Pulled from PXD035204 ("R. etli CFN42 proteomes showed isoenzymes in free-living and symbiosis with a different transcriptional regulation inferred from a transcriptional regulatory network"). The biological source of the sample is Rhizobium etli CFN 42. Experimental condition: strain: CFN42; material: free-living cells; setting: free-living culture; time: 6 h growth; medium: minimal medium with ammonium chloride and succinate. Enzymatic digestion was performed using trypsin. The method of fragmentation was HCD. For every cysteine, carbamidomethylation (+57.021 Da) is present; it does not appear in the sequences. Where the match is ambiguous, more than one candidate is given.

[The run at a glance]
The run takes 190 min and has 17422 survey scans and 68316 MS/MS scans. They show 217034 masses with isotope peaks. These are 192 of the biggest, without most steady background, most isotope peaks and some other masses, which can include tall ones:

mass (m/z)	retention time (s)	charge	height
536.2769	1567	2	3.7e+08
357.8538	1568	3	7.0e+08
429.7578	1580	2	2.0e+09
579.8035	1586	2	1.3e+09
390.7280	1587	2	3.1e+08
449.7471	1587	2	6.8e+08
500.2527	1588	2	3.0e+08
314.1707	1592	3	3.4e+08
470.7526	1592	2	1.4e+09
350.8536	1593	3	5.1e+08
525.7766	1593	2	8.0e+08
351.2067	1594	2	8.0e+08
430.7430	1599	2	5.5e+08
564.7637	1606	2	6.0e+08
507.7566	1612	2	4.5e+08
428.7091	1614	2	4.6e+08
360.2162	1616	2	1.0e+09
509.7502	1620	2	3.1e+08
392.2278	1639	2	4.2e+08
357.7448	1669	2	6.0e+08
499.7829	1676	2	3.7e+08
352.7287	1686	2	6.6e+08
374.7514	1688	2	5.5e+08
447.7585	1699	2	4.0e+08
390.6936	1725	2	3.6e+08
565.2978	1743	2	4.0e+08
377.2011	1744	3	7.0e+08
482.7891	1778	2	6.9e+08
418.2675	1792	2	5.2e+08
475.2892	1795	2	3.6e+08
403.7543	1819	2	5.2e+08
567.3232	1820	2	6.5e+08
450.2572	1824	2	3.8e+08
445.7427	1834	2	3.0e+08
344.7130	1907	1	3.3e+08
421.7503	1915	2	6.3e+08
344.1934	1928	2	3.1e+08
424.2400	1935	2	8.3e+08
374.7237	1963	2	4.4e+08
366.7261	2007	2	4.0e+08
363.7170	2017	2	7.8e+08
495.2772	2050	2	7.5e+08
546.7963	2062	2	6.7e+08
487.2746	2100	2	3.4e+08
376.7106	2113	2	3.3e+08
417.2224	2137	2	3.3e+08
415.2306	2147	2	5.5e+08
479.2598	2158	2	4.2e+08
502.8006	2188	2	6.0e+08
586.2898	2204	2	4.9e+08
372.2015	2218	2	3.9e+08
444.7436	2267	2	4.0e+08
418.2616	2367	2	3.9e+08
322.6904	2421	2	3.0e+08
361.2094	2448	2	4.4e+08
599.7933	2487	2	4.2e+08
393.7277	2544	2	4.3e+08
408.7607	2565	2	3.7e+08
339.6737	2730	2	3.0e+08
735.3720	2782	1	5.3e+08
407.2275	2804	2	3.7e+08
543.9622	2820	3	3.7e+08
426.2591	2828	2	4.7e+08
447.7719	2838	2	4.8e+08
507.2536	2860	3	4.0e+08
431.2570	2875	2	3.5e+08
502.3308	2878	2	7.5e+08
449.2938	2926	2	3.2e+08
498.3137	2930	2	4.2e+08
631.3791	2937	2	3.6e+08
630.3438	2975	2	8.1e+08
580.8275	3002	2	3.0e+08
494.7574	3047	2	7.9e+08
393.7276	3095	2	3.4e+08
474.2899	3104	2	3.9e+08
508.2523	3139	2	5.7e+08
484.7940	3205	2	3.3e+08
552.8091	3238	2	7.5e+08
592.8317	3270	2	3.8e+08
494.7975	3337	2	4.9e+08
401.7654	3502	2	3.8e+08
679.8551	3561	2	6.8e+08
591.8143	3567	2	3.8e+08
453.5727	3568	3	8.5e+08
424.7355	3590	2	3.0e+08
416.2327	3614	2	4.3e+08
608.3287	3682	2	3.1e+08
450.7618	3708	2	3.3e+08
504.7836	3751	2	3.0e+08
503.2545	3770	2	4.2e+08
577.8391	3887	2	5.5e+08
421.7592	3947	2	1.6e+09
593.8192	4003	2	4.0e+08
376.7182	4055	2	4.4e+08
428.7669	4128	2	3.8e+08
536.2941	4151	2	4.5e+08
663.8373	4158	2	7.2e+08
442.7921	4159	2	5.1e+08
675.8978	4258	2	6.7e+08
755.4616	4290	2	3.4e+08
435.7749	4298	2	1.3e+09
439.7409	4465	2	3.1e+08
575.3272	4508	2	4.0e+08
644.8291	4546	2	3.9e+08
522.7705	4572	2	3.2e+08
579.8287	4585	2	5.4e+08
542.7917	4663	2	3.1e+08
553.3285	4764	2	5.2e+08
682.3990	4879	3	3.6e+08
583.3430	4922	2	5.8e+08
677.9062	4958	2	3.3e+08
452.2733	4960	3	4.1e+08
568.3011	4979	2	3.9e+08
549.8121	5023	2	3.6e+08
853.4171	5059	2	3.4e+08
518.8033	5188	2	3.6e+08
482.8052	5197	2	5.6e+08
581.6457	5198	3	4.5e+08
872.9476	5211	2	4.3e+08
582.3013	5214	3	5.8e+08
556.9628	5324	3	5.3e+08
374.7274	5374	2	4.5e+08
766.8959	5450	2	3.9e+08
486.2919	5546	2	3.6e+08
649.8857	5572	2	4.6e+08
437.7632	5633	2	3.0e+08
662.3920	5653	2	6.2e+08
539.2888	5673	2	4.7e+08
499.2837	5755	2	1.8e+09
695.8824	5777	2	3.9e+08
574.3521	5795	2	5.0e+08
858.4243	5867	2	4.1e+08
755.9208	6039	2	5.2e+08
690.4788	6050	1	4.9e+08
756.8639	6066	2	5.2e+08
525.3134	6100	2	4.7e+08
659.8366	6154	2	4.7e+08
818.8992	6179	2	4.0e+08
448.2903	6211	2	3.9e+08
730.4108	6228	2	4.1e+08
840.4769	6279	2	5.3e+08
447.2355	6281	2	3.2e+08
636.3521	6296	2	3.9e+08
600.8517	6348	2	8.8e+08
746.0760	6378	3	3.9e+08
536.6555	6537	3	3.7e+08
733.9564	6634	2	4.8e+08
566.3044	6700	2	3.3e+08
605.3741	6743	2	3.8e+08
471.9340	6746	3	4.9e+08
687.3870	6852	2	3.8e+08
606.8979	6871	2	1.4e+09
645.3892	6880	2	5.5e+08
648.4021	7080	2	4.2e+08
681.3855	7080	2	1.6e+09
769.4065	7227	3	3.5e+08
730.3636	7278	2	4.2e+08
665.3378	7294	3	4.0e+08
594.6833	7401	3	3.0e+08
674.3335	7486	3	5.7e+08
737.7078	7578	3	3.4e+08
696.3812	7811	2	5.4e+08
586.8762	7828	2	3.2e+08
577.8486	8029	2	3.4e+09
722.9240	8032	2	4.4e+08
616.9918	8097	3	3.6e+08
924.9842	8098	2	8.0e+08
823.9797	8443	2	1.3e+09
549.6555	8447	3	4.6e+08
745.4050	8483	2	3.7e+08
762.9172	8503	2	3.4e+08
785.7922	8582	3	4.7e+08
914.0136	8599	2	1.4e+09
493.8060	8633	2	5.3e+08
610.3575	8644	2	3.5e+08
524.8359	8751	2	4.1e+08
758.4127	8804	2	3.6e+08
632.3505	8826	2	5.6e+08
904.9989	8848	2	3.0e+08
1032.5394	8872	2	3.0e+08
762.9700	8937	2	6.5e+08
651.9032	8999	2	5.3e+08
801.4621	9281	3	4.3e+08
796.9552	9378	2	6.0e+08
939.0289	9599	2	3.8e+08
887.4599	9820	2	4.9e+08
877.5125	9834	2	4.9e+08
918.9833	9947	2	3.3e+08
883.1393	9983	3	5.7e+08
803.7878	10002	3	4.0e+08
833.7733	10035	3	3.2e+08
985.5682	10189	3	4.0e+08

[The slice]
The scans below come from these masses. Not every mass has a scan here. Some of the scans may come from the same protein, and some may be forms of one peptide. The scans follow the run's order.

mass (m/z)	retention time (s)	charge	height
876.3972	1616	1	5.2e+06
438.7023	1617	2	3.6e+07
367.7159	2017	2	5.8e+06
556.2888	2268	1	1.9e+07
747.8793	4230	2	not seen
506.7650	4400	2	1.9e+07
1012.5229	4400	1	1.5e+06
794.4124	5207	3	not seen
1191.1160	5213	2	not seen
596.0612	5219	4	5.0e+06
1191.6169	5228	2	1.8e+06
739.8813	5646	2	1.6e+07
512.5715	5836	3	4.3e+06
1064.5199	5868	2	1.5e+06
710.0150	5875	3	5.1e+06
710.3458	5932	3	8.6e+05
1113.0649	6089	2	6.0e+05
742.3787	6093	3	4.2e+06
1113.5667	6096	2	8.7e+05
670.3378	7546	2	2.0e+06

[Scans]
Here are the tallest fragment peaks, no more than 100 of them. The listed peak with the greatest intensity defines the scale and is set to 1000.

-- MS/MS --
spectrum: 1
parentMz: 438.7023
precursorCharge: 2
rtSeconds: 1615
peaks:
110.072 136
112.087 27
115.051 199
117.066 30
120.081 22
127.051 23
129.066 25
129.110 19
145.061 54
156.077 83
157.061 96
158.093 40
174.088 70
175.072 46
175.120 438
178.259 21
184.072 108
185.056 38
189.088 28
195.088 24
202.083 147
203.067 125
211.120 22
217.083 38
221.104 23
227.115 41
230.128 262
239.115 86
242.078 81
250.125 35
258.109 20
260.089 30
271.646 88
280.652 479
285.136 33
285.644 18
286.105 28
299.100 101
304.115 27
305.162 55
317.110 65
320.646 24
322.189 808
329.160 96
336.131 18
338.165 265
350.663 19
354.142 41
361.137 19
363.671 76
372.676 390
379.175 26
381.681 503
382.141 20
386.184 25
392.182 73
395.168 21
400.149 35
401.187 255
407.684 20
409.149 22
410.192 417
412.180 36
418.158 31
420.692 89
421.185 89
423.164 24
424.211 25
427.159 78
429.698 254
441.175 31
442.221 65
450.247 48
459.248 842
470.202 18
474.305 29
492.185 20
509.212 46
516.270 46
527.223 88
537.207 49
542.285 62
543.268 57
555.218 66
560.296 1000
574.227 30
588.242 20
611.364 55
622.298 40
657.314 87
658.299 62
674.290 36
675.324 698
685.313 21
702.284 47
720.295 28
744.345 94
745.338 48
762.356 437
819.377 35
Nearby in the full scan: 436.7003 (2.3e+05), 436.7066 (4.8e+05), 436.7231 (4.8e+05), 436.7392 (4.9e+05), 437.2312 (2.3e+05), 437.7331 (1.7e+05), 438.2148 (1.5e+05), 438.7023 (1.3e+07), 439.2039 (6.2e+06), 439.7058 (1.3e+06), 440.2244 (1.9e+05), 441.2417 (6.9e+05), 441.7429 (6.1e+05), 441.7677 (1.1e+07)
Assignments: y(1)+ +R (175.120) | y(2)+ +F (322.189) | y(3)+ +H (459.248) | y(4)+ +T (560.296) | y(4)++ (280.652) | y(5)+ +D (675.324) | y(5)++ (338.165) | y(6)+ +S (762.356) | y(6)++ (381.681) | y(7)+ +G (819.377) | y(7)++ (410.192) | b(2)+ +GG (115.051) | b(3)+ +S (202.083) | b(4)+ +D (317.110) | b(5)+ +T (418.158) | b(6)+ +H (555.218) | b(7)+ +F (702.284) | y(1)-NH3+ (158.093) | y(2)-NH3+ (305.162) | y(3)-NH3+ (442.221) | y(4)-H2O+ (542.285) | y(4)-NH3+ (543.268) | y(4)-H2O++ (271.646) | y(5)-H2O+ (657.314) | y(5)-NH3+ (658.299) | y(5)-H2O++ (329.160) | y(6)-H2O+ (744.345) | y(6)-H2O++ (372.676) | y(7)-H2O++ (401.187) | b(3)-H2O+ (184.072) | b(4)-H2O+ (299.100) | b(5)-H2O+ (400.149) | b(6)-H2O+ (537.207) | a(3)+ (174.088) | a(6)+ (527.223) | a(7)+ (674.290) | parent-H2O++ (429.698) | internal GS-CO (117.066) | internal GS-H2O (127.051) | internal GS (145.061) | internal SD-CO (175.072) | internal SD-H2O (185.056) | internal DT-CO (189.088) | internal SD (203.067) | internal TH-CO (211.120) | internal DT (217.083) | internal TH-H2O (221.104) | internal TH (239.115) | internal GSD-H2O (242.078) | internal GSD (260.089) | internal HF (285.136) | internal SDT-H2O (286.105) | internal SDT (304.115) | internal DTH-H2O (336.131) | internal DTH (354.142) | internal GSDT (361.137) | internal THF (386.184) | internal SDTH (441.175) | imm H (110.072) | imm R-NH3 (112.087) | imm F (120.081)
Ranking:
1. GGSDTHFR 99%
Protein: Hypothetical conserved protein (RHE_CH01309, Q2KAM2)

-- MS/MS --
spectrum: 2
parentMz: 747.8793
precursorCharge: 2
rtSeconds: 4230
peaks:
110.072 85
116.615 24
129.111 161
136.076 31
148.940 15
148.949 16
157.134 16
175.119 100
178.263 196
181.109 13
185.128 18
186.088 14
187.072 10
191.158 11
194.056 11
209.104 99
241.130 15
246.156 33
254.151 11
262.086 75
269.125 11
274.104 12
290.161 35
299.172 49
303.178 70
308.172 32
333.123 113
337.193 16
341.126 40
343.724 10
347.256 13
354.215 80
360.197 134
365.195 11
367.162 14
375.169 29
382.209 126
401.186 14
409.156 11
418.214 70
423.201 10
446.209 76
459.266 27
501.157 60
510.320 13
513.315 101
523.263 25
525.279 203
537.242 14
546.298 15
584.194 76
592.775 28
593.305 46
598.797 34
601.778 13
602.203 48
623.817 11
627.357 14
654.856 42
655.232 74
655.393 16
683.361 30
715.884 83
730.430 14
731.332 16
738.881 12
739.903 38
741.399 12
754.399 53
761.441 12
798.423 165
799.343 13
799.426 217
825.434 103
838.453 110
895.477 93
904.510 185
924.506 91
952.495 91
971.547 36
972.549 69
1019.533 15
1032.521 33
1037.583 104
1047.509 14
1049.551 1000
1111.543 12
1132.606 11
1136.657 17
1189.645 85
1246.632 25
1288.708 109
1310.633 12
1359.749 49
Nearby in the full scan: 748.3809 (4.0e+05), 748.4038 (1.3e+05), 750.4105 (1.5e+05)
Assignments: y(1)+ +R (175.119) | y(2)+ +A (246.156) | y(3)+ +G (303.178) | y(5)+ +PL (513.315) | y(6)+ +N (627.357) | y(7)+ +N (741.399) | y(8)+ +P (838.453) | y(9)+ +G (895.477) | y(10)+ +G (952.495) | y(11)+ +P (1049.551) | y(11)++ (525.279) | y(12)++ +M[Oxidation] (598.797) | y(14)+ +GG (1310.633) | b(2)+ +LA (185.128) | b(4)+ +GG (299.172) | b(5)+ +M[Oxidation] (446.209) | y(11)-NH3+ (1032.521) | y(14)-CH4SO+ (1246.632) | b(5)-CH4SO+ (382.209) | b(8)-CH4SO+ (593.305) | a(2)+ (157.134) | a(5)+ (418.214) | parent-CH4SO++ (715.884) | internal AGG (186.088) | internal GGM[Oxidation] (262.086) | internal GPN (269.125) | internal AGGM[Oxidation] (333.123) | internal PNNP (423.201) | internal PGGPNN (537.242)
Ranking:
1. LAGGM[Oxidation]PGGPNNPLGAR 99%
Protein: Hypothetical conserved protein (RHE_CH01309, Q2KAM2)

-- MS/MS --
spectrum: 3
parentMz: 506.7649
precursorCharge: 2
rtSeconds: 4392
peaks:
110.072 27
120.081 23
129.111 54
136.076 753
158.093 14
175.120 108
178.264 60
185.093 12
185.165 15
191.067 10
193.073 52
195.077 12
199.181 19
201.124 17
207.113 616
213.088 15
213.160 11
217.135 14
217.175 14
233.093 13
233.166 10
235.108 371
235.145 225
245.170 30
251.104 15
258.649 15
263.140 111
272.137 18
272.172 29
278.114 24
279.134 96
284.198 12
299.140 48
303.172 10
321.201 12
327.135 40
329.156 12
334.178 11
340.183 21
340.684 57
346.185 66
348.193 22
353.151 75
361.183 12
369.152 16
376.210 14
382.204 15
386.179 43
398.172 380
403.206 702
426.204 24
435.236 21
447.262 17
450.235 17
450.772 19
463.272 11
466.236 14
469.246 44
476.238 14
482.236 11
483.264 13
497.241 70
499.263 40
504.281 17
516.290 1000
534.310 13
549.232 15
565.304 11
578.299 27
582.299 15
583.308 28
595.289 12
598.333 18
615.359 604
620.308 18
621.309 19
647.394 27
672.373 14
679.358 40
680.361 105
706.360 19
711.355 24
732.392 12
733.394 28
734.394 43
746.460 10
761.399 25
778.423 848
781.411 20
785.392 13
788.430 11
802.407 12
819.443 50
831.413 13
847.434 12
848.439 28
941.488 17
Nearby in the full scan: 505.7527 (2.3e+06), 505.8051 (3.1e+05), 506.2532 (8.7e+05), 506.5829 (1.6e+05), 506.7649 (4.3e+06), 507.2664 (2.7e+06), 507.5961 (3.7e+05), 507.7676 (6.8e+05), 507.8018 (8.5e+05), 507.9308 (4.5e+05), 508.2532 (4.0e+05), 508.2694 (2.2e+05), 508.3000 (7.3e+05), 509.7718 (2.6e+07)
Assignments: y(1)+ +R (175.120) | y(3)+ +GN (346.185) | y(4)+ +G (403.206) | y(5)+ +L (516.290) | y(5)++ (258.649) | y(6)+ +V (615.359) | y(7)+ +Y (778.423) | y(8)+ +Y (941.488) | b(2)+ +AY (235.108) | b(3)+ +Y (398.172) | b(4)+ +V (497.241) | y(1)-NH3+ (158.093) | y(2)-NH3+ (272.137) | y(3)-NH3+ (329.156) | y(4)-NH3+ (386.179) | y(5)-NH3+ (499.263) | y(6)-NH3+ (598.333) | y(7)-NH3+ (761.399) | b(7)-H2O+ (706.360) | a(2)+ (207.113) | a(4)+ (469.246) | internal VL-CO (185.165) | internal VL (213.160) | internal YV-CO (235.145) | internal YV (263.140) | internal YY-CO (299.140) | internal YY (327.135) | internal YYV (426.204) | imm Y (136.076)
Ranking:
1. AYYVLGGNR 95%
Protein: Hypothetical conserved protein (RHE_CH01309, Q2KAM2)

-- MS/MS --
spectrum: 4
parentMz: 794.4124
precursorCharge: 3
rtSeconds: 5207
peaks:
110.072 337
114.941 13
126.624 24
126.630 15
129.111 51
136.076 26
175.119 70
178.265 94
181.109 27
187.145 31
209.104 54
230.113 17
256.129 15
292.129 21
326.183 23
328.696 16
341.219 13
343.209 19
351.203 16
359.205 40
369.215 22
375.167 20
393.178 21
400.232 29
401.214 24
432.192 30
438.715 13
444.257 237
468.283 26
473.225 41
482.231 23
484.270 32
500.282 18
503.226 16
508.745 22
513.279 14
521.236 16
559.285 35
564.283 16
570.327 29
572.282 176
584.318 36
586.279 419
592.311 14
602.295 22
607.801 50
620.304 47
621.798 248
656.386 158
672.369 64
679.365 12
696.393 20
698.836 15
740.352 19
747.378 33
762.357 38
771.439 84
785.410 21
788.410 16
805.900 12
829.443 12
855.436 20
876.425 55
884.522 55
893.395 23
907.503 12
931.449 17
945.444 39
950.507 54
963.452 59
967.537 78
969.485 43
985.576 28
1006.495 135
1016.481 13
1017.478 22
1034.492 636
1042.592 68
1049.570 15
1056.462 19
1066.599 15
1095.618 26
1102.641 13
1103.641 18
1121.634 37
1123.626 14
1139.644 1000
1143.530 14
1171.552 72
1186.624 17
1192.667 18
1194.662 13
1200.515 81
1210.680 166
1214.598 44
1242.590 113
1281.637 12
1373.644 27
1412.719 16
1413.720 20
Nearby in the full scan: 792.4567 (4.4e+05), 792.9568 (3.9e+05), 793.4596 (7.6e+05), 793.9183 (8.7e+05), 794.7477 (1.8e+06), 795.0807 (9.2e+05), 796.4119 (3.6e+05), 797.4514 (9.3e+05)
Assignments: y(1)+ +R (175.119) | y(3)+ +PA (343.209) | y(4)+ +T (444.257) | y(5)+ +D (559.285) | y(6)+ +I (672.369) | y(7)+ +V (771.439) | y(8)+ +I (884.522) | y(9)+ +T (985.576) | y(10)+ +G (1042.592) | y(11)+ +P (1139.644) | y(11)++ (570.327) | y(12)+ +A (1210.680) | b(4)+ (513.279) | b(5)+ +A (584.318) | b(6)+ +Y (747.378) | b(7)+ +E (876.425) | b(7)++ (438.715) | b(8)+ +S (963.452) | b(8)++ (482.231) | b(9)+ +A (1034.492) | b(10)+ +H (1171.552) | b(10)++ (586.279) | b(11)+ +A (1242.590) | b(11)++ (621.798) | b(13)++ +PG (698.836) | b(15)++ +TI (805.900) | b(16)++ +V (855.436) | b(18)++ +ID (969.485) | y(3)-NH3+ (326.183) | y(11)-H2O+ (1121.634) | y(12)-H2O+ (1192.667) | b(8)-H2O+ (945.444) | b(8)-H2O++ (473.225) | b(9)-H2O+ (1016.481) | b(9)-H2O++ (508.745) | b(14)-H2O++ (740.352) | a(9)+ (1006.495) | a(11)+ (1214.598) | parent-H2O+++ (788.410) | internal AH-CO (181.109) | internal AH (209.104) | internal PGT (256.129) | internal PGTI (369.215) | internal PGTIV (468.283) | imm H (110.072) | imm Y (136.076)
Ranking:
1. RQEVAYESAHAPGTIVIDTPAR 99%
Protein: Hypothetical conserved protein (RHE_CH01309, Q2KAM2)

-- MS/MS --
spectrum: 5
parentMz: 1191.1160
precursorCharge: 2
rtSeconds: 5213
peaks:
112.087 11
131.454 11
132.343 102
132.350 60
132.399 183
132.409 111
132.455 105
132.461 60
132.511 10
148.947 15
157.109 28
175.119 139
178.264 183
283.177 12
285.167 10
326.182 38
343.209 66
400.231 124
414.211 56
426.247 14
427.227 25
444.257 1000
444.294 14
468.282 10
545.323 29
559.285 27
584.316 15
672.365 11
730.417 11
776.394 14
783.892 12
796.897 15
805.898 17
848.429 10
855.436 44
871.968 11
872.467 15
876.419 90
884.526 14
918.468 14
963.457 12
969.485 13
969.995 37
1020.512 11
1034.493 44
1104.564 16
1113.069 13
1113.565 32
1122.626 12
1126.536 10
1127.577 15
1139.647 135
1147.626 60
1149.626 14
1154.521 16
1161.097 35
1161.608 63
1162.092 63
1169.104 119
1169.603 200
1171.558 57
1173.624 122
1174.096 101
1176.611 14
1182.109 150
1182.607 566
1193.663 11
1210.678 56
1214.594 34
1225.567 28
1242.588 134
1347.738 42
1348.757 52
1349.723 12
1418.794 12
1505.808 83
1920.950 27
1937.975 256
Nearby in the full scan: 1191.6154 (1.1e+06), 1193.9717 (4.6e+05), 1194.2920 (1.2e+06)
The same neutral mass as scan 4, at another charge and at about the same time. Recurring here: that scan's y(1)+, y(3)+, y(4)+, y(5)+, y(6)+, y(8)+, y(11)+ and y(12)+.
Assignments: y(1)+ +R (175.119) | y(3)+ +PA (343.209) | y(4)+ +T (444.257) | y(5)+ +D (559.285) | y(6)+ +I (672.365) | y(8)+ +IV (884.526) | y(11)+ +PGT (1139.647) | y(12)+ +A (1210.678) | y(13)+ +H (1347.738) | y(14)+ +A (1418.794) | y(15)+ +S (1505.808) | y(21)++ (1113.069) | b(2)+ +RQ (285.167) | b(3)+ +E (414.211) | b(5)+ +VA (584.316) | b(7)+ +YE (876.419) | b(8)+ +S (963.457) | b(9)+ +A (1034.493) | b(10)+ +H (1171.558) | b(11)+ +A (1242.588) | b(15)++ (805.898) | b(16)++ +V (855.436) | b(18)+ +ID (1937.975) | b(18)++ (969.485) | y(1)-H2O+ (157.109) | y(3)-NH3+ (326.182) | y(4)-H2O+ (426.247) | y(4)-NH3+ (427.227) | y(11)-NH3+ (1122.626) | y(12)-NH3+ (1193.663) | y(21)-NH3++ (1104.564) | b(10)-NH3+ (1154.521) | b(11)-NH3+ (1225.567) | b(15)-H2O++ (796.897) | b(18)-NH3+ (1920.950) | a(7)+ (848.429) | a(11)+ (1214.594) | parent-H2O++ (1182.109) | parent-NH3++ (1182.607) | internal PGTIV (468.282) | imm R-NH3 (112.087) | y(21)++ iso1 (1113.565)
Ranking:
1. RQEVAYESAHAPGTIVIDTPAR 99%
Protein: Hypothetical conserved protein (RHE_CH01309, Q2KAM2)

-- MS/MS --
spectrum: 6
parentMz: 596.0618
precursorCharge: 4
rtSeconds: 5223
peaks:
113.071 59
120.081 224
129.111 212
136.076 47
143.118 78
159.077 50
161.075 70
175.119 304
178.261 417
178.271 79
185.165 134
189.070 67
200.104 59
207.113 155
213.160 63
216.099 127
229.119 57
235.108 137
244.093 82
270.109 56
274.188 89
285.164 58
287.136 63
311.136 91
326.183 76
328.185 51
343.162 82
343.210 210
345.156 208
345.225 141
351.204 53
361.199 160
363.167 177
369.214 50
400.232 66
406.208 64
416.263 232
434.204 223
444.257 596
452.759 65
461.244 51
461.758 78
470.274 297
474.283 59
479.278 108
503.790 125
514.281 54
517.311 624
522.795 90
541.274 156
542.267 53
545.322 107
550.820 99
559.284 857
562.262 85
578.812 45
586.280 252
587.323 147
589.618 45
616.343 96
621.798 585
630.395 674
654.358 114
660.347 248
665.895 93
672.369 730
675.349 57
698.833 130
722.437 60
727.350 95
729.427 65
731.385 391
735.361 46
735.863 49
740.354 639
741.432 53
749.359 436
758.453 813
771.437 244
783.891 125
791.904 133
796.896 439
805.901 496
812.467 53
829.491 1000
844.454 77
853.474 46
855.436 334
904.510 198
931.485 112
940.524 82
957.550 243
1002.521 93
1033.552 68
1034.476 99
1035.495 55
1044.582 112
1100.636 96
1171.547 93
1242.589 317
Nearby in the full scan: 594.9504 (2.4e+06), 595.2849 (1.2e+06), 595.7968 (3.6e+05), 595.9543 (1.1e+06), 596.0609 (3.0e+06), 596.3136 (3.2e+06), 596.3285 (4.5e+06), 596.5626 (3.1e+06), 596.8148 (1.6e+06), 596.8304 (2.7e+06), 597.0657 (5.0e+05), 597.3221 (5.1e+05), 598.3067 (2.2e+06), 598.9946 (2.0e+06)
The same neutral mass as scan 5, at another charge and at about the same time. Recurring here: that scan's b(11)+, b(15)++, b(16)++, y(1)+, y(3)+, y(4)+, y(5)+ and y(6)+.
Assignments: y(1)+ +R (175.119) | y(3)+ +PA (343.210) | y(4)+ +T (444.257) | y(5)+ +D (559.284) | y(6)+ +I (672.369) | y(7)+ +V (771.437) | b(2)+ +RQ (285.164) | b(10)+ (1171.547) | b(10)++ (586.280) | b(11)+ +A (1242.589) | b(11)++ (621.798) | b(13)++ +PG (698.833) | b(14)++ +T (749.359) | b(15)++ +I (805.901) | b(16)++ +V (855.436) | y(3)-NH3+ (326.183) | y(5)-H2O+ (541.274) | y(6)-H2O+ (654.358) | b(14)-H2O++ (740.354) | b(15)-H2O++ (796.896) | internal VID (328.185) | internal PGTI (369.214) | imm Y (136.076)
Ranking:
1. RQEVAYESAHAPGTIVIDTPAR 99%
Protein: Hypothetical conserved protein (RHE_CH01309, Q2KAM2)
Probably co-isolated: FSQAQLTAAVR (2+, m/z 596.33): b(2)+ (235.108) | y(2)+ (274.188) | y(3)+ (345.225) | b(3)+ (363.167) | y(4)+ (416.263) | b(4)+ (434.204) | y(5)+ (517.311) | b(5)+ (562.262) | y(6)+ (630.395) | b(6)+ (675.349) | y(7)+ (758.453) | y(8)+ (829.491) | y(9)+ (957.550) | y(10)+ (1044.582)

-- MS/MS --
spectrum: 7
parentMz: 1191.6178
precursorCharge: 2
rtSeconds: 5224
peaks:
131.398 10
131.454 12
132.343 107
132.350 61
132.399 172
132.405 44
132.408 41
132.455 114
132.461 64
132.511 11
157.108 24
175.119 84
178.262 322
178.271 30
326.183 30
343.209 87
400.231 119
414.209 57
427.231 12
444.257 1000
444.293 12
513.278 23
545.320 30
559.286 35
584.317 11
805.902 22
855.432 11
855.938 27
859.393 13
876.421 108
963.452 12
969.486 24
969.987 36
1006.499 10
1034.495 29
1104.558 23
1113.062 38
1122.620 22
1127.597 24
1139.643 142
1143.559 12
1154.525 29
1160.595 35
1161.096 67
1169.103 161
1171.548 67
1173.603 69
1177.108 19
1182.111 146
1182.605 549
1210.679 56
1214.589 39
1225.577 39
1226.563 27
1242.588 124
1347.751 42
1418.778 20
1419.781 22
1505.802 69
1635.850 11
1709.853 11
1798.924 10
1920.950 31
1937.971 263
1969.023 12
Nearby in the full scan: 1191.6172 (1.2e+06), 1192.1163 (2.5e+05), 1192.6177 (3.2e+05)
Assignments: y(1)+ +R (175.119) | y(3)+ +PA (343.209) | y(4)+ +T (444.257) | y(5)+ +D (559.286) | y(11)+ (1139.643) | y(12)+ +A (1210.679) | y(13)+ +H (1347.751) | y(14)+ +A (1418.778) | y(15)+ +S (1505.802) | y(21)++ (1113.062) | b(3)+ +RQE (414.209) | b(4)+ +V (513.278) | b(5)+ +A (584.317) | b(7)+ +YE (876.421) | b(8)+ +S (963.452) | b(9)+ +A (1034.495) | b(10)+ +H (1171.548) | b(11)+ +A (1242.588) | b(15)++ (805.902) | b(16)+ +V (1709.853) | b(16)++ (855.432) | b(18)+ +ID (1937.971) | b(18)++ (969.486) | y(1)-H2O+ (157.108) | y(3)-NH3+ (326.183) | y(4)-NH3+ (427.231) | y(11)-NH3+ (1122.620) | y(21)-NH3++ (1104.558) | b(7)-NH3+ (859.393) | b(10)-NH3+ (1154.525) | b(18)-NH3+ (1920.950) | a(9)+ (1006.499) | a(10)+ (1143.559) | a(11)+ (1214.589) | parent-H2O++ (1182.111) | parent-NH3++ (1182.605) | b(16)++ iso1 (855.938) | b(18)++ iso1 (969.987) | y(14)+ iso1 (1419.781)
Ranking:
1. RQEVAYESAHAPGTIVIDTPAR via the M+1 peak 99%
Protein: Hypothetical conserved protein (RHE_CH01309, Q2KAM2)

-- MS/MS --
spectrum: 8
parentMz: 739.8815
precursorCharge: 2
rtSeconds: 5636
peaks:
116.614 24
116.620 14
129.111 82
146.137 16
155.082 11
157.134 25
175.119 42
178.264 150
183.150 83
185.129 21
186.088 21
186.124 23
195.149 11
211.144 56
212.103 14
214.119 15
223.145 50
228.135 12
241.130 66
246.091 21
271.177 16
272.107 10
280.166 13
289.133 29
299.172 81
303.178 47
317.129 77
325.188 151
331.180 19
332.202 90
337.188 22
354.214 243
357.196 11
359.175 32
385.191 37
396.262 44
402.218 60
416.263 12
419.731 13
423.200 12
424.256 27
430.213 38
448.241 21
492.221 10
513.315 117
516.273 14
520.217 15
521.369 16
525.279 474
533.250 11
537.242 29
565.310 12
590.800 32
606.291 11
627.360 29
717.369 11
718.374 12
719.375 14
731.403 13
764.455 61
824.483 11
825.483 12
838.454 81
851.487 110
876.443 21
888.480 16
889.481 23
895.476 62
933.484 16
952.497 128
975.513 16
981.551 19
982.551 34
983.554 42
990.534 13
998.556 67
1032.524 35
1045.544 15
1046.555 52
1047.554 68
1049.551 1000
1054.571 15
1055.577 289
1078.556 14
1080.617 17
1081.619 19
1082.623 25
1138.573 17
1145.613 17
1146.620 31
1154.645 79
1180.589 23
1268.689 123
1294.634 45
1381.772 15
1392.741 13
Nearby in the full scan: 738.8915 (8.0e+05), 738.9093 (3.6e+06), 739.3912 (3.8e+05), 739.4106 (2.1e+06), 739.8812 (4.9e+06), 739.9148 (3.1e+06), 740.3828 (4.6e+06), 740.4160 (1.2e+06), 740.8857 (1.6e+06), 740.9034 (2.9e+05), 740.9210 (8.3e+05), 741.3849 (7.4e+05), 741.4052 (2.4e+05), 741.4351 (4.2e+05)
Relative to scan 2, this peptide measures about 16.00 Da lighter. Recurring here: scan 2's y(3)+, y(5)+, y(6)+, y(8)+, y(9)+, y(10)+, y(11)+ and y(11)++. Shifted by that mass, divided by the ion's charge: that scan's b(5)+ to 430.213, y(12)++ to 590.800, y(14)+ to 1294.634.
Assignments: y(1)+ +R (175.119) | y(3)+ +GA (303.178) | y(4)+ +L (416.263) | y(5)+ +P (513.315) | y(6)+ +N (627.360) | y(8)+ +PN (838.454) | y(8)++ (419.731) | y(9)+ +G (895.476) | y(9)++ (448.241) | y(10)+ +G (952.497) | y(11)+ +P (1049.551) | y(11)++ (525.279) | y(12)+ +M (1180.589) | y(12)++ (590.800) | y(14)+ +GG (1294.634) | b(2)+ +LA (185.129) | b(4)+ +GG (299.172) | b(5)+ +M (430.213) | y(11)-NH3+ (1032.524) | a(2)+ (157.134) | a(4)+ (271.177) | a(5)+ (402.218) | internal PG (155.082) | internal PL-CO (183.150) | internal AGG (186.088) | internal PL (211.144) | internal PN (212.103) | internal GGM (246.091) | internal AGGM (317.129) | internal NPL (325.188) | internal PNNP (423.200) | internal PGGPNN (537.242)
Ranking:
1. LAGGMPGGPNNPLGAR 99%
Protein: Hypothetical conserved protein (RHE_CH01309, Q2KAM2)

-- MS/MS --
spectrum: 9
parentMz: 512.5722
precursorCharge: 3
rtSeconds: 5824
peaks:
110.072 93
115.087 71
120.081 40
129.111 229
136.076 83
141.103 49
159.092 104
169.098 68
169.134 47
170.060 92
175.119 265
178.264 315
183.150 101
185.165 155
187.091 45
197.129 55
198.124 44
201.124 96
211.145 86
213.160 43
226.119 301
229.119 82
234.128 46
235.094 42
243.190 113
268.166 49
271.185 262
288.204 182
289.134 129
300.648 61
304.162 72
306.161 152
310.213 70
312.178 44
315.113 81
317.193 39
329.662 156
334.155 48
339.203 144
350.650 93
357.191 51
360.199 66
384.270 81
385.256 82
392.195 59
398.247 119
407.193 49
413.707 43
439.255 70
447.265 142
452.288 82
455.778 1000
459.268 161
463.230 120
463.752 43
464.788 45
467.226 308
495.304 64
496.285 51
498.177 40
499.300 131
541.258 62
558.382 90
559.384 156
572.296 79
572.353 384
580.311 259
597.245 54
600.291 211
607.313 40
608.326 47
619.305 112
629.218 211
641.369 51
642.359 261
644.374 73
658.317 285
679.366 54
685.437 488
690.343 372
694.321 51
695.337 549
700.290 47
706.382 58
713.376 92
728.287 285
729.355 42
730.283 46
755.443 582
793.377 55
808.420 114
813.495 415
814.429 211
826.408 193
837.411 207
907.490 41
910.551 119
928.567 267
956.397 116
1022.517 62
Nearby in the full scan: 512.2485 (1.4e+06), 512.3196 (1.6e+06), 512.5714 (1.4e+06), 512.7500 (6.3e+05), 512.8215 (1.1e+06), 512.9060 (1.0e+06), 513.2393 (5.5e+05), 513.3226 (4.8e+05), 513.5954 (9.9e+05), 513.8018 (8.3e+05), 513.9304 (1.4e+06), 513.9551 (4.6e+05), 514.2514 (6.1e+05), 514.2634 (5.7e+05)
Assignments: y(1)+ +R (175.119) | y(2)+ +E (304.162) | y(3)+ +Y (467.226) | y(4)+ +L (580.311) | y(5)+ +D (695.337) | y(6)+ +I (808.420) | y(7)+ +V (907.490) | y(8)+ +D (1022.517) | b(5)+ (629.218) | b(5)++ (315.113) | b(6)+ +V (728.287) | b(8)+ +ID (956.397) | y(11)-NH3++ (694.321) | a(2)+ (235.094) | a(6)+ (700.290) | imm H (110.072) | imm Y (136.076)
Ranking:
1. MMNHDVIDLYER 99%
Protein: Hypothetical conserved protein (RHE_CH01309, Q2KAM2)

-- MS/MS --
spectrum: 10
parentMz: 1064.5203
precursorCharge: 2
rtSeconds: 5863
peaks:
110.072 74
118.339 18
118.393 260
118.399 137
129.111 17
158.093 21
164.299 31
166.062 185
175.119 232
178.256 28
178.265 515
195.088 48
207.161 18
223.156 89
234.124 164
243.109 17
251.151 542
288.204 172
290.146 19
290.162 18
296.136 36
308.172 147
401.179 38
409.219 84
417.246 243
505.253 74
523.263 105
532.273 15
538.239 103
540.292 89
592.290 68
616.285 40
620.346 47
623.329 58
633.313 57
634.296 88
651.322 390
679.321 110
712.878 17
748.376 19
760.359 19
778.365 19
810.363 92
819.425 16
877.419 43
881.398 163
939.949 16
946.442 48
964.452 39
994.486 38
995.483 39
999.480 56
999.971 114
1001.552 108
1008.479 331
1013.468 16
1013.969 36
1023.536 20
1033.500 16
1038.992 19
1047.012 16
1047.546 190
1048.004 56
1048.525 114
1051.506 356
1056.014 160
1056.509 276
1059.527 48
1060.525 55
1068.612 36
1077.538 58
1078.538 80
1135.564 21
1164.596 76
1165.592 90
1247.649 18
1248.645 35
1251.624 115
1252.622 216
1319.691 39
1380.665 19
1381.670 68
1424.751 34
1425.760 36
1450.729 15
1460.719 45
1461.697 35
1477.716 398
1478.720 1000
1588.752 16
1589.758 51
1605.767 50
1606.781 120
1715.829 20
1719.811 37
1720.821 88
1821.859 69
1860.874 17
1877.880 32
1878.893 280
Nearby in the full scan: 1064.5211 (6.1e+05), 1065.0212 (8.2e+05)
Assignments: y(1)+ +R (175.119) | y(2)+ +I (288.204) | y(4)+ +GC (505.253) | y(5)+ +S (592.290) | y(6)+ +S (679.321) | y(7)+ +M (810.363) | y(8)+ +A (881.398) | y(9)+ +L (994.486) | y(10)+ +G (1051.506) | y(11)+ +I (1164.596) | y(12)+ +S (1251.624) | y(13)+ +E (1380.665) | y(14)+ +P (1477.716) | y(15)+ +Q (1605.767) | y(16)+ +N (1719.811) | y(18)+ +GT (1877.880) | b(2)+ +IH (251.151) | b(3)+ +G (308.172) | b(4)+ +T (409.219) | b(5)+ +N (523.263) | b(6)+ +Q (651.322) | b(7)+ +P (748.376) | b(8)+ +E (877.419) | b(9)+ +S (964.452) | b(10)+ +I (1077.538) | b(12)+ +GL (1247.649) | y(1)-NH3+ (158.093) | y(10)-H2O+ (1033.500) | y(15)-NH3+ (1588.752) | y(18)-NH3+ (1860.874) | b(3)-H2O+ (290.162) | b(6)-H2O+ (633.313) | b(6)-NH3+ (634.296) | b(9)-H2O+ (946.442) | b(10)-H2O+ (1059.527) | b(15)-NH3++ (760.359) | a(2)+ (223.156) | a(6)+ (623.329) | parent-NH3++ (1056.014) | internal HG (195.088) | internal NQ (243.109) | internal HGT (296.136) | internal GTNQ (401.179) | imm H (110.072) | y(9)+ iso1 (995.483) | parent-NH3++ iso1 (1056.509) | b(10)-H2O+ iso1 (1060.525) | y(11)+ iso1 (1165.592)
Ranking:
1. IHGTNQPESIGLAMSSGCIR 99%
Protein: Hypothetical conserved protein (RHE_CH01309, Q2KAM2)

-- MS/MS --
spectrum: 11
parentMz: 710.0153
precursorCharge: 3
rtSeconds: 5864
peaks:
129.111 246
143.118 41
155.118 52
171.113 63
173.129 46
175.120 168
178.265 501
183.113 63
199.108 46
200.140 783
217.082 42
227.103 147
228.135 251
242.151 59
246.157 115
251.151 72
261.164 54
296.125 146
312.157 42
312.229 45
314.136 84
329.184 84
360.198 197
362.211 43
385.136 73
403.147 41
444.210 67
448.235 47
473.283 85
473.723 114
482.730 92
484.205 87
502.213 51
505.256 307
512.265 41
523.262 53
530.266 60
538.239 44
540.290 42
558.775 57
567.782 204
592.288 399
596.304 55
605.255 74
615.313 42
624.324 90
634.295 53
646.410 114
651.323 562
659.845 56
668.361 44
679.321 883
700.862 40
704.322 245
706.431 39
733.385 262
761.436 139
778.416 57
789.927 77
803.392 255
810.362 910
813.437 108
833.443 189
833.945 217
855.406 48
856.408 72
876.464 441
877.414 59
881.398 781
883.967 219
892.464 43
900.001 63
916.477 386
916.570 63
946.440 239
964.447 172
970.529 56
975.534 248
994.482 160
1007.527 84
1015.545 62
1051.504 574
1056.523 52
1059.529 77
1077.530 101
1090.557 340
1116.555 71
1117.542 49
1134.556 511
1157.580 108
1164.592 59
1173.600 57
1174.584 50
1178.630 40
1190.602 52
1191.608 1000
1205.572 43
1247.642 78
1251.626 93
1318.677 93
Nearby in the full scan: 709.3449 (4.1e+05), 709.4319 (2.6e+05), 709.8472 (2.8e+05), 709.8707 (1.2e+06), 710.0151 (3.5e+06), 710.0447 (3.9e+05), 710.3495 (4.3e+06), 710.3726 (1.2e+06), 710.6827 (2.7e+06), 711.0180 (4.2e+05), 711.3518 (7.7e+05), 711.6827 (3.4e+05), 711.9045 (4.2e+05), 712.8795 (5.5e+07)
Same neutral mass as scan 10, in a different charge state and at about the same time. Recurring here: scan 10's y(5)+, y(6)+, y(7)+, y(8)+, y(9)+, y(10)+, y(11)+ and y(12)+.
Assignments: y(1)+ +R (175.120) | y(3)+ +CI (448.235) | y(4)+ +G (505.256) | y(5)+ +S (592.288) | y(6)+ +S (679.321) | y(7)+ +M (810.362) | y(8)+ +A (881.398) | y(9)+ +L (994.482) | y(10)+ +G (1051.504) | y(11)+ +I (1164.592) | y(12)+ +S (1251.626) | y(15)++ +QPE (803.392) | b(2)+ +IH (251.151) | b(5)+ +GTN (523.262) | b(6)+ +Q (651.323) | b(8)+ +PE (877.414) | b(9)+ +S (964.447) | b(9)++ (482.730) | b(10)+ +I (1077.530) | b(11)+ +G (1134.556) | b(11)++ (567.782) | b(12)+ +L (1247.642) | b(12)++ (624.324) | b(13)+ +A (1318.677) | b(13)++ (659.845) | b(6)-NH3+ (634.295) | b(9)-H2O+ (946.440) | b(9)-H2O++ (473.723) | b(10)-H2O+ (1059.529) | b(10)-H2O++ (530.266) | b(11)-H2O+ (1116.555) | b(11)-H2O++ (558.775) | b(12)-H2O++ (615.313) | internal IG-CO (143.118) | internal IG (171.113) | internal PE-CO (199.108) | internal ES (217.082) | internal PE (227.103) | internal GLA (242.151) | internal PES-H2O (296.125) | internal PES (314.136)
Ranking:
1. IHGTNQPESIGLAMSSGCIR 99%
Protein: Hypothetical conserved protein (RHE_CH01309, Q2KAM2)

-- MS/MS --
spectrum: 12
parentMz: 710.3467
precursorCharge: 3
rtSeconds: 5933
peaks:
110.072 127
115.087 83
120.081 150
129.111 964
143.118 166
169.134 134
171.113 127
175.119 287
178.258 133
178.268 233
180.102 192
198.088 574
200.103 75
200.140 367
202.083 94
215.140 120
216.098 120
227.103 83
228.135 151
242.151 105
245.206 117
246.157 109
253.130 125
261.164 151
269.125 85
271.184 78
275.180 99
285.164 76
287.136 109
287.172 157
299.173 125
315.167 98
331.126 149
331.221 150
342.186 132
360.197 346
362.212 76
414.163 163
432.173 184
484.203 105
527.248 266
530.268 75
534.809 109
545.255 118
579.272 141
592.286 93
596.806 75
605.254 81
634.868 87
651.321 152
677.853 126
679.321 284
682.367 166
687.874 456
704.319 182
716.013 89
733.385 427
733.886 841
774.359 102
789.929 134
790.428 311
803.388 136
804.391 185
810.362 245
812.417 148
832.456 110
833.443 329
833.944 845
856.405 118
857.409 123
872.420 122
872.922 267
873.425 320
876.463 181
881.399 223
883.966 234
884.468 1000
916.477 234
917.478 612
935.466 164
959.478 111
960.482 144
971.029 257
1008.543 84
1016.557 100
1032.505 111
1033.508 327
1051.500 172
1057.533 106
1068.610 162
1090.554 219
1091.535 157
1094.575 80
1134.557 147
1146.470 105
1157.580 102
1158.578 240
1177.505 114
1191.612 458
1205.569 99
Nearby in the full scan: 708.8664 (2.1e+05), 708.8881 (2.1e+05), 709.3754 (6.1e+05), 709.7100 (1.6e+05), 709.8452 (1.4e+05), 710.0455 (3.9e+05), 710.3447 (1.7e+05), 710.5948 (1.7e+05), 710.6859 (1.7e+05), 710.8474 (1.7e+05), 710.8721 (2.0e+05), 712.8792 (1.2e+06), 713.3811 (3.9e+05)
Assignments: y(1)+ +R (175.119) | y(4)++ +GCI (253.130) | y(5)+ +S (592.286) | y(6)+ +S (679.321) | y(7)+ +M (810.362) | y(8)+ +A (881.399) | y(10)+ +GL (1051.500) | y(15)++ (803.388) | b(6)+ (651.321) | b(11)+ (1134.557) | b(10)-H2O++ (530.268) | imm H (110.072)
Ranking:
1. IHGTNQPESIGLAMSSGCIR via the M+1 peak 90%
Protein: Hypothetical conserved protein (RHE_CH01309, Q2KAM2)

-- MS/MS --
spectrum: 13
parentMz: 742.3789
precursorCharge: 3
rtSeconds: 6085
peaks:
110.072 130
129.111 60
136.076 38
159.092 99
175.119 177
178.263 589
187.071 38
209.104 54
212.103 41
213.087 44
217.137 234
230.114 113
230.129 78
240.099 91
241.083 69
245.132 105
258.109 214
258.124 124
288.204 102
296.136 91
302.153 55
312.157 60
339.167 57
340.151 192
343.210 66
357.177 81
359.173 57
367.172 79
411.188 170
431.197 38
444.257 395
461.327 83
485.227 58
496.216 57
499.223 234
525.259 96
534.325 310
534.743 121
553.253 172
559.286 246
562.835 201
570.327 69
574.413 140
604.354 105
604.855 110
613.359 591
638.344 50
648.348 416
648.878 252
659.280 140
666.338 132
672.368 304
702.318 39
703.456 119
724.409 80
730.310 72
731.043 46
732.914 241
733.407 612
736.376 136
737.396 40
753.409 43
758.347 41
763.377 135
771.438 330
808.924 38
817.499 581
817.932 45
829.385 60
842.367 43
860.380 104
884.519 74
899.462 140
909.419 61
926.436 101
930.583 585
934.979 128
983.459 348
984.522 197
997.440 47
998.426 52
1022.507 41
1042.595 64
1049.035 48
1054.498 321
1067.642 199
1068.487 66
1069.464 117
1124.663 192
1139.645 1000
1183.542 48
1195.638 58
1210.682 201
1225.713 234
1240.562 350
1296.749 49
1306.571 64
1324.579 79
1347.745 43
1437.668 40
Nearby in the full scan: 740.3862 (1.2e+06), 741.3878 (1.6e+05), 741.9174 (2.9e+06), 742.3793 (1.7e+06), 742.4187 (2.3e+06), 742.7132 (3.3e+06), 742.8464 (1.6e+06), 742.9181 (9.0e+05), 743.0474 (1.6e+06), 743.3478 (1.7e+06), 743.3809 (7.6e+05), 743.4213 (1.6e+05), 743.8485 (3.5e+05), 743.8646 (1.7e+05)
Compared with scan 4, this peptide measures about 156.10 Da lighter. Shared peaks include scan 4's y(5)+, y(6)+, y(7)+, y(8)+, y(10)+, y(11)+, y(11)++ and y(12)+. Moved by the same mass: scan 4's b(4)+ to 357.177 (b(3)+ here).
Assignments: y(1)+ +R (175.119) | y(3)+ +PA (343.210) | y(4)+ +T (444.257) | y(5)+ +D (559.286) | y(6)+ +I (672.368) | y(7)+ +V (771.438) | y(8)+ +I (884.519) | y(10)+ +GT (1042.595) | y(11)+ +P (1139.645) | y(11)++ (570.327) | y(12)+ +A (1210.682) | y(13)+ +H (1347.745) | y(15)++ +SA (753.409) | y(16)++ +E (817.932) | y(17)++ +Y (899.462) | y(18)++ +A (934.979) | y(19)++ +V (984.522) | y(20)++ +E (1049.035) | b(2)+ +QE (258.109) | b(3)+ +V (357.177) | b(11)+ (1183.542) | b(12)+ +G (1240.562) | y(16)-H2O++ (808.924) | b(2)-H2O+ (240.099) | b(2)-NH3+ (241.083) | b(3)-H2O+ (339.167) | b(3)-NH3+ (340.151) | b(4)-NH3+ (411.188) | b(8)-H2O+ (860.380) | b(9)-H2O+ (997.440) | b(9)-NH3+ (998.426) | b(9)-H2O++ (499.223) | b(10)-H2O+ (1068.487) | b(10)-NH3+ (1069.464) | b(10)-H2O++ (534.743) | b(13)-NH3+ (1324.579) | b(14)-NH3+ (1437.668) | a(2)+ (230.114) | parent-H2O+++ (736.376) | internal AH (209.104) | internal SAH (296.136) | internal SAHA (367.172) | imm H (110.072) | imm Y (136.076)
Ranking:
1. QEVAYESAHAPGTIVIDTPAR 99%
Protein: Hypothetical conserved protein (RHE_CH01309, Q2KAM2)
Probably co-isolated: MLGEAGYDPYAAAR (2+, m/z 742.85): b(2)+ (245.132) | b(3)+ (302.153) | b(4)+ (431.197) | y(6)+ (648.348) | y(7)+ (763.377) | y(8)+ (926.436) | y(9)+ (983.459) | y(10)+ (1054.498)

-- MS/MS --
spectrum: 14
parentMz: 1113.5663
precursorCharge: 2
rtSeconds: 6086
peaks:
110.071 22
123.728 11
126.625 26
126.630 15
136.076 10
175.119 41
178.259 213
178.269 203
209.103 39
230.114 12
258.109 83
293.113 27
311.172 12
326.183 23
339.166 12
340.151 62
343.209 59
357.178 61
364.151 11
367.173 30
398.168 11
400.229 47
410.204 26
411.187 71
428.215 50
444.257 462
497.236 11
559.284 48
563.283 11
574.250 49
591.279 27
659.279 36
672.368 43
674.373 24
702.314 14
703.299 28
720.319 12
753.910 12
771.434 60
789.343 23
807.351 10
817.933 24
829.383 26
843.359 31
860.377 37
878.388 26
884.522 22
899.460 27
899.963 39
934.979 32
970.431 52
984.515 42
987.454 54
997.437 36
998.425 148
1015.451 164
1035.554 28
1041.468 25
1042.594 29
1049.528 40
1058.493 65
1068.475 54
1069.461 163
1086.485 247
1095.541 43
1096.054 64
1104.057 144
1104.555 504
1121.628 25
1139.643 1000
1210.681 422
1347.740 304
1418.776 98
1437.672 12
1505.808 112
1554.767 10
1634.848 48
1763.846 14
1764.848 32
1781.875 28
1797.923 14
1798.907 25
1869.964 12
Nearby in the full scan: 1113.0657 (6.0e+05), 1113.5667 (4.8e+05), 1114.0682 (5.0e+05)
Assignments: y(1)+ +R (175.119) | y(3)+ +PA (343.209) | y(4)+ +T (444.257) | y(5)+ +D (559.284) | y(6)+ +I (672.368) | y(7)+ +V (771.434) | y(8)+ +I (884.522) | y(10)+ +GT (1042.594) | y(11)+ +P (1139.643) | y(12)+ +A (1210.681) | y(13)+ +H (1347.740) | y(13)++ (674.373) | y(14)+ +A (1418.776) | y(15)+ +S (1505.808) | y(16)+ +E (1634.848) | y(16)++ (817.933) | y(17)+ +Y (1797.923) | y(17)++ (899.460) | y(18)++ +A (934.979) | y(19)++ +V (984.515) | b(2)+ +QE (258.109) | b(3)+ +V (357.178) | b(4)+ +A (428.215) | b(5)+ +Y (591.279) | b(6)+ +E (720.319) | b(7)+ +S (807.351) | b(8)+ +A (878.388) | b(9)+ +H (1015.451) | b(10)+ +A (1086.485) | b(17)+ (1781.875) | y(3)-NH3+ (326.183) | y(11)-H2O+ (1121.628) | b(3)-H2O+ (339.166) | b(3)-NH3+ (340.151) | b(4)-H2O+ (410.204) | b(4)-NH3+ (411.187) | b(5)-NH3+ (574.250) | b(6)-H2O+ (702.314) | b(6)-NH3+ (703.299) | b(7)-H2O+ (789.343) | b(8)-H2O+ (860.377) | b(9)-H2O+ (997.437) | b(9)-NH3+ (998.425) | b(10)-H2O+ (1068.475) | b(10)-NH3+ (1069.461) | b(14)-NH3+ (1437.672) | b(17)-NH3+ (1764.848) | a(2)+ (230.114) | a(5)+ (563.283) | a(9)+ (987.454) | a(10)+ (1058.493) | parent-H2O++ (1104.057) | parent-NH3++ (1104.555) | internal AH (209.103) | internal YE (293.113) | internal AYE (364.151) | internal SAHA (367.173) | imm H (110.071) | imm Y (136.076) | y(17)++ iso1 (899.963)
Ranking:
1. QEVAYESAHAPGTIVIDTPAR via the M+1 peak 99%
Protein: Hypothetical conserved protein (RHE_CH01309, Q2KAM2)

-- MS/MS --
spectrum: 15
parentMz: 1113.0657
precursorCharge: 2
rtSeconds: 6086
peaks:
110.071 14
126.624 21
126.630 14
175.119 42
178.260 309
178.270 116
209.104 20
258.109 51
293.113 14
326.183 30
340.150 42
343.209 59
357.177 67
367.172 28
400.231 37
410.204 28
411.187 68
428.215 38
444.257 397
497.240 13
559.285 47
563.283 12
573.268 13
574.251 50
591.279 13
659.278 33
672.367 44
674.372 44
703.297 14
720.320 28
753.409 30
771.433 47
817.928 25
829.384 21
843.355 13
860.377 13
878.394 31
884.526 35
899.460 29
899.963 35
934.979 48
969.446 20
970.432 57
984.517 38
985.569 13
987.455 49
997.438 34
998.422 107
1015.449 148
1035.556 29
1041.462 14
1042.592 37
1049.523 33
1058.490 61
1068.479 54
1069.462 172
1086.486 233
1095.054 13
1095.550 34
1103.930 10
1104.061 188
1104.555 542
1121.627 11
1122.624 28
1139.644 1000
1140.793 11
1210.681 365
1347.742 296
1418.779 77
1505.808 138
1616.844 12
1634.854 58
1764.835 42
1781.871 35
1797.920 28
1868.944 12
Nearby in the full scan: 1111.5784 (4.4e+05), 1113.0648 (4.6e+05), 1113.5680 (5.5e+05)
The same neutral mass as scan 13, in a different charge state and at about the same time. Recurring here: scan 13's y(11)+, y(12)+, y(13)+, y(15)++, y(16)++, y(17)++, y(18)++ and y(19)++.
Assignments: y(1)+ +R (175.119) | y(3)+ +PA (343.209) | y(4)+ +T (444.257) | y(5)+ +D (559.285) | y(6)+ +I (672.367) | y(7)+ +V (771.433) | y(8)+ +I (884.526) | y(9)+ +T (985.569) | y(10)+ +G (1042.592) | y(11)+ +P (1139.644) | y(12)+ +A (1210.681) | y(13)+ +H (1347.742) | y(13)++ (674.372) | y(14)+ +A (1418.779) | y(15)+ +S (1505.808) | y(15)++ (753.409) | y(16)+ +E (1634.854) | y(16)++ (817.928) | y(17)+ +Y (1797.920) | y(17)++ (899.460) | y(18)+ +A (1868.944) | y(18)++ (934.979) | y(19)++ +V (984.517) | b(2)+ +QE (258.109) | b(3)+ +V (357.177) | b(4)+ +A (428.215) | b(5)+ +Y (591.279) | b(6)+ +E (720.320) | b(8)+ +SA (878.394) | b(9)+ +H (1015.449) | b(10)+ +A (1086.486) | b(17)+ (1781.871) | y(3)-NH3+ (326.183) | y(11)-H2O+ (1121.627) | y(11)-NH3+ (1122.624) | y(16)-H2O+ (1616.844) | b(3)-NH3+ (340.150) | b(4)-H2O+ (410.204) | b(4)-NH3+ (411.187) | b(5)-H2O+ (573.268) | b(5)-NH3+ (574.251) | b(6)-NH3+ (703.297) | b(8)-H2O+ (860.377) | b(9)-H2O+ (997.438) | b(9)-NH3+ (998.422) | b(10)-H2O+ (1068.479) | b(10)-NH3+ (1069.462) | b(17)-NH3+ (1764.835) | a(5)+ (563.283) | a(9)+ (987.455) | a(10)+ (1058.490) | parent-H2O++ (1104.061) | parent-NH3++ (1104.555) | internal AH (209.104) | internal YE (293.113) | internal SAHA (367.172) | imm H (110.071) | y(17)++ iso1 (899.963)
Ranking:
1. QEVAYESAHAPGTIVIDTPAR 99%
Protein: Hypothetical conserved protein (RHE_CH01309, Q2KAM2)

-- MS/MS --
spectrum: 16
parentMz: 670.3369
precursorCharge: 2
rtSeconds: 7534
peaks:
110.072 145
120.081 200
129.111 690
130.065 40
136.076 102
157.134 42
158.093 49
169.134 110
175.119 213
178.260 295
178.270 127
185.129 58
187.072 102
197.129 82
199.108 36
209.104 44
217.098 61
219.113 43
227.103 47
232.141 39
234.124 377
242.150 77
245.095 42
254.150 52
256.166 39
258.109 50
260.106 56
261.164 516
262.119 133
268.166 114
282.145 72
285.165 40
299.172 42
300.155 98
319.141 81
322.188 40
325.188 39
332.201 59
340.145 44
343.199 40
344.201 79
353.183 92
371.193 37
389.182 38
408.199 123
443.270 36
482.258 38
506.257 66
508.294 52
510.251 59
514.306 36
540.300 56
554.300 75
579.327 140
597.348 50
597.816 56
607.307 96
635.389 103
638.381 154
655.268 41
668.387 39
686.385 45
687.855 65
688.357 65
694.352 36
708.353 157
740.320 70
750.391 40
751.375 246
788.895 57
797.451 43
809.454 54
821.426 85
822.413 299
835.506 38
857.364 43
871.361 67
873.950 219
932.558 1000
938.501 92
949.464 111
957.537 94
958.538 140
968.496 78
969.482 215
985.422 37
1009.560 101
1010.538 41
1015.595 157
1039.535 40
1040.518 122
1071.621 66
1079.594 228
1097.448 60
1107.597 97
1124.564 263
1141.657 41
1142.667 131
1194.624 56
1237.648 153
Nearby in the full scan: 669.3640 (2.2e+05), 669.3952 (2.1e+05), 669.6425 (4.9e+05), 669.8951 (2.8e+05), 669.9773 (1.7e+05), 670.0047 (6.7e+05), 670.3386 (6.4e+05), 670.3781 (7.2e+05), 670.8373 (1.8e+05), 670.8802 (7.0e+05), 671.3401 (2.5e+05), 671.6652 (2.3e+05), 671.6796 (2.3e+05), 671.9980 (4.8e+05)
Assignments: y(1)+ +R (175.119) | y(2)+ +G (232.141) | y(4)+ +YI (508.294) | y(5)+ +A (579.327) | y(6)+ +D (694.352) | y(7)+ +G (751.375) | y(8)+ +A (822.413) | y(9)+ +F (969.482) | y(10)+ +A (1040.518) | b(2)+ +EG (187.072) | b(3)+ +L (300.155) | b(4)+ +A (371.193) | y(1)-NH3+ (158.093) | b(3)-H2O+ (282.145) | b(4)-H2O+ (353.183) | a(4)+ (343.199) | imm F (120.081) | imm Y (136.076)
Ranking:
1. EGLAFAGDAYIGR 99%
Protein: Hypothetical conserved protein (RHE_CH01309, Q2KAM2) (or a close relative)

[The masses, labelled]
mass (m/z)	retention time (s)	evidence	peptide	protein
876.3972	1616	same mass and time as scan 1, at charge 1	GGSDTHFR	Hypothetical conserved protein (Q2KAM2)
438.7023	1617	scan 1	GGSDTHFR	Hypothetical conserved protein (Q2KAM2)
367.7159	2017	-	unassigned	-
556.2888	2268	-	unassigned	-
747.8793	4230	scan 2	LAGGM[Oxidation]PGGPNNPLGAR	Hypothetical conserved protein (Q2KAM2)
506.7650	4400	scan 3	AYYVLGGNR	Hypothetical conserved protein (Q2KAM2)
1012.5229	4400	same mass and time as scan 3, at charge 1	AYYVLGGNR	Hypothetical conserved protein (Q2KAM2)
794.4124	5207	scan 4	RQEVAYESAHAPGTIVIDTPAR	Hypothetical conserved protein (Q2KAM2)
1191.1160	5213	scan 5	RQEVAYESAHAPGTIVIDTPAR	Hypothetical conserved protein (Q2KAM2)
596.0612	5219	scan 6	RQEVAYESAHAPGTIVIDTPAR	Hypothetical conserved protein (Q2KAM2)
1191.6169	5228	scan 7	RQEVAYESAHAPGTIVIDTPAR via the M+1 peak	Hypothetical conserved protein (Q2KAM2)
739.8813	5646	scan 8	LAGGMPGGPNNPLGAR	Hypothetical conserved protein (Q2KAM2)
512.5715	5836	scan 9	MMNHDVIDLYER	Hypothetical conserved protein (Q2KAM2)
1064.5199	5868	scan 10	IHGTNQPESIGLAMSSGCIR	Hypothetical conserved protein (Q2KAM2)
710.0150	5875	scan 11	IHGTNQPESIGLAMSSGCIR	Hypothetical conserved protein (Q2KAM2)
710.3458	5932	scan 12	IHGTNQPESIGLAMSSGCIR via the M+1 peak	Hypothetical conserved protein (Q2KAM2)
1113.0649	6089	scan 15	QEVAYESAHAPGTIVIDTPAR	Hypothetical conserved protein (Q2KAM2)
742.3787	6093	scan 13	QEVAYESAHAPGTIVIDTPAR	Hypothetical conserved protein (Q2KAM2)
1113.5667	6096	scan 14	QEVAYESAHAPGTIVIDTPAR via the M+1 peak	Hypothetical conserved protein (Q2KAM2)
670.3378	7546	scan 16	EGLAFAGDAYIGR	Hypothetical conserved protein (Q2KAM2) (or a close relative)

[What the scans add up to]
- Scans 1, 2, 3, 4, 5, 6, 7, 8, 9, 10, 11, 12, 13, 14, 15 and 16: 8 peptides of Hypothetical conserved protein (RHE_CH01309, Q2KAM2). These scans cover residues 54-75, 77-85, 96-108, 131-146 and 153-192 of its 204 residues. 1 of the peptides could also come from a close relative.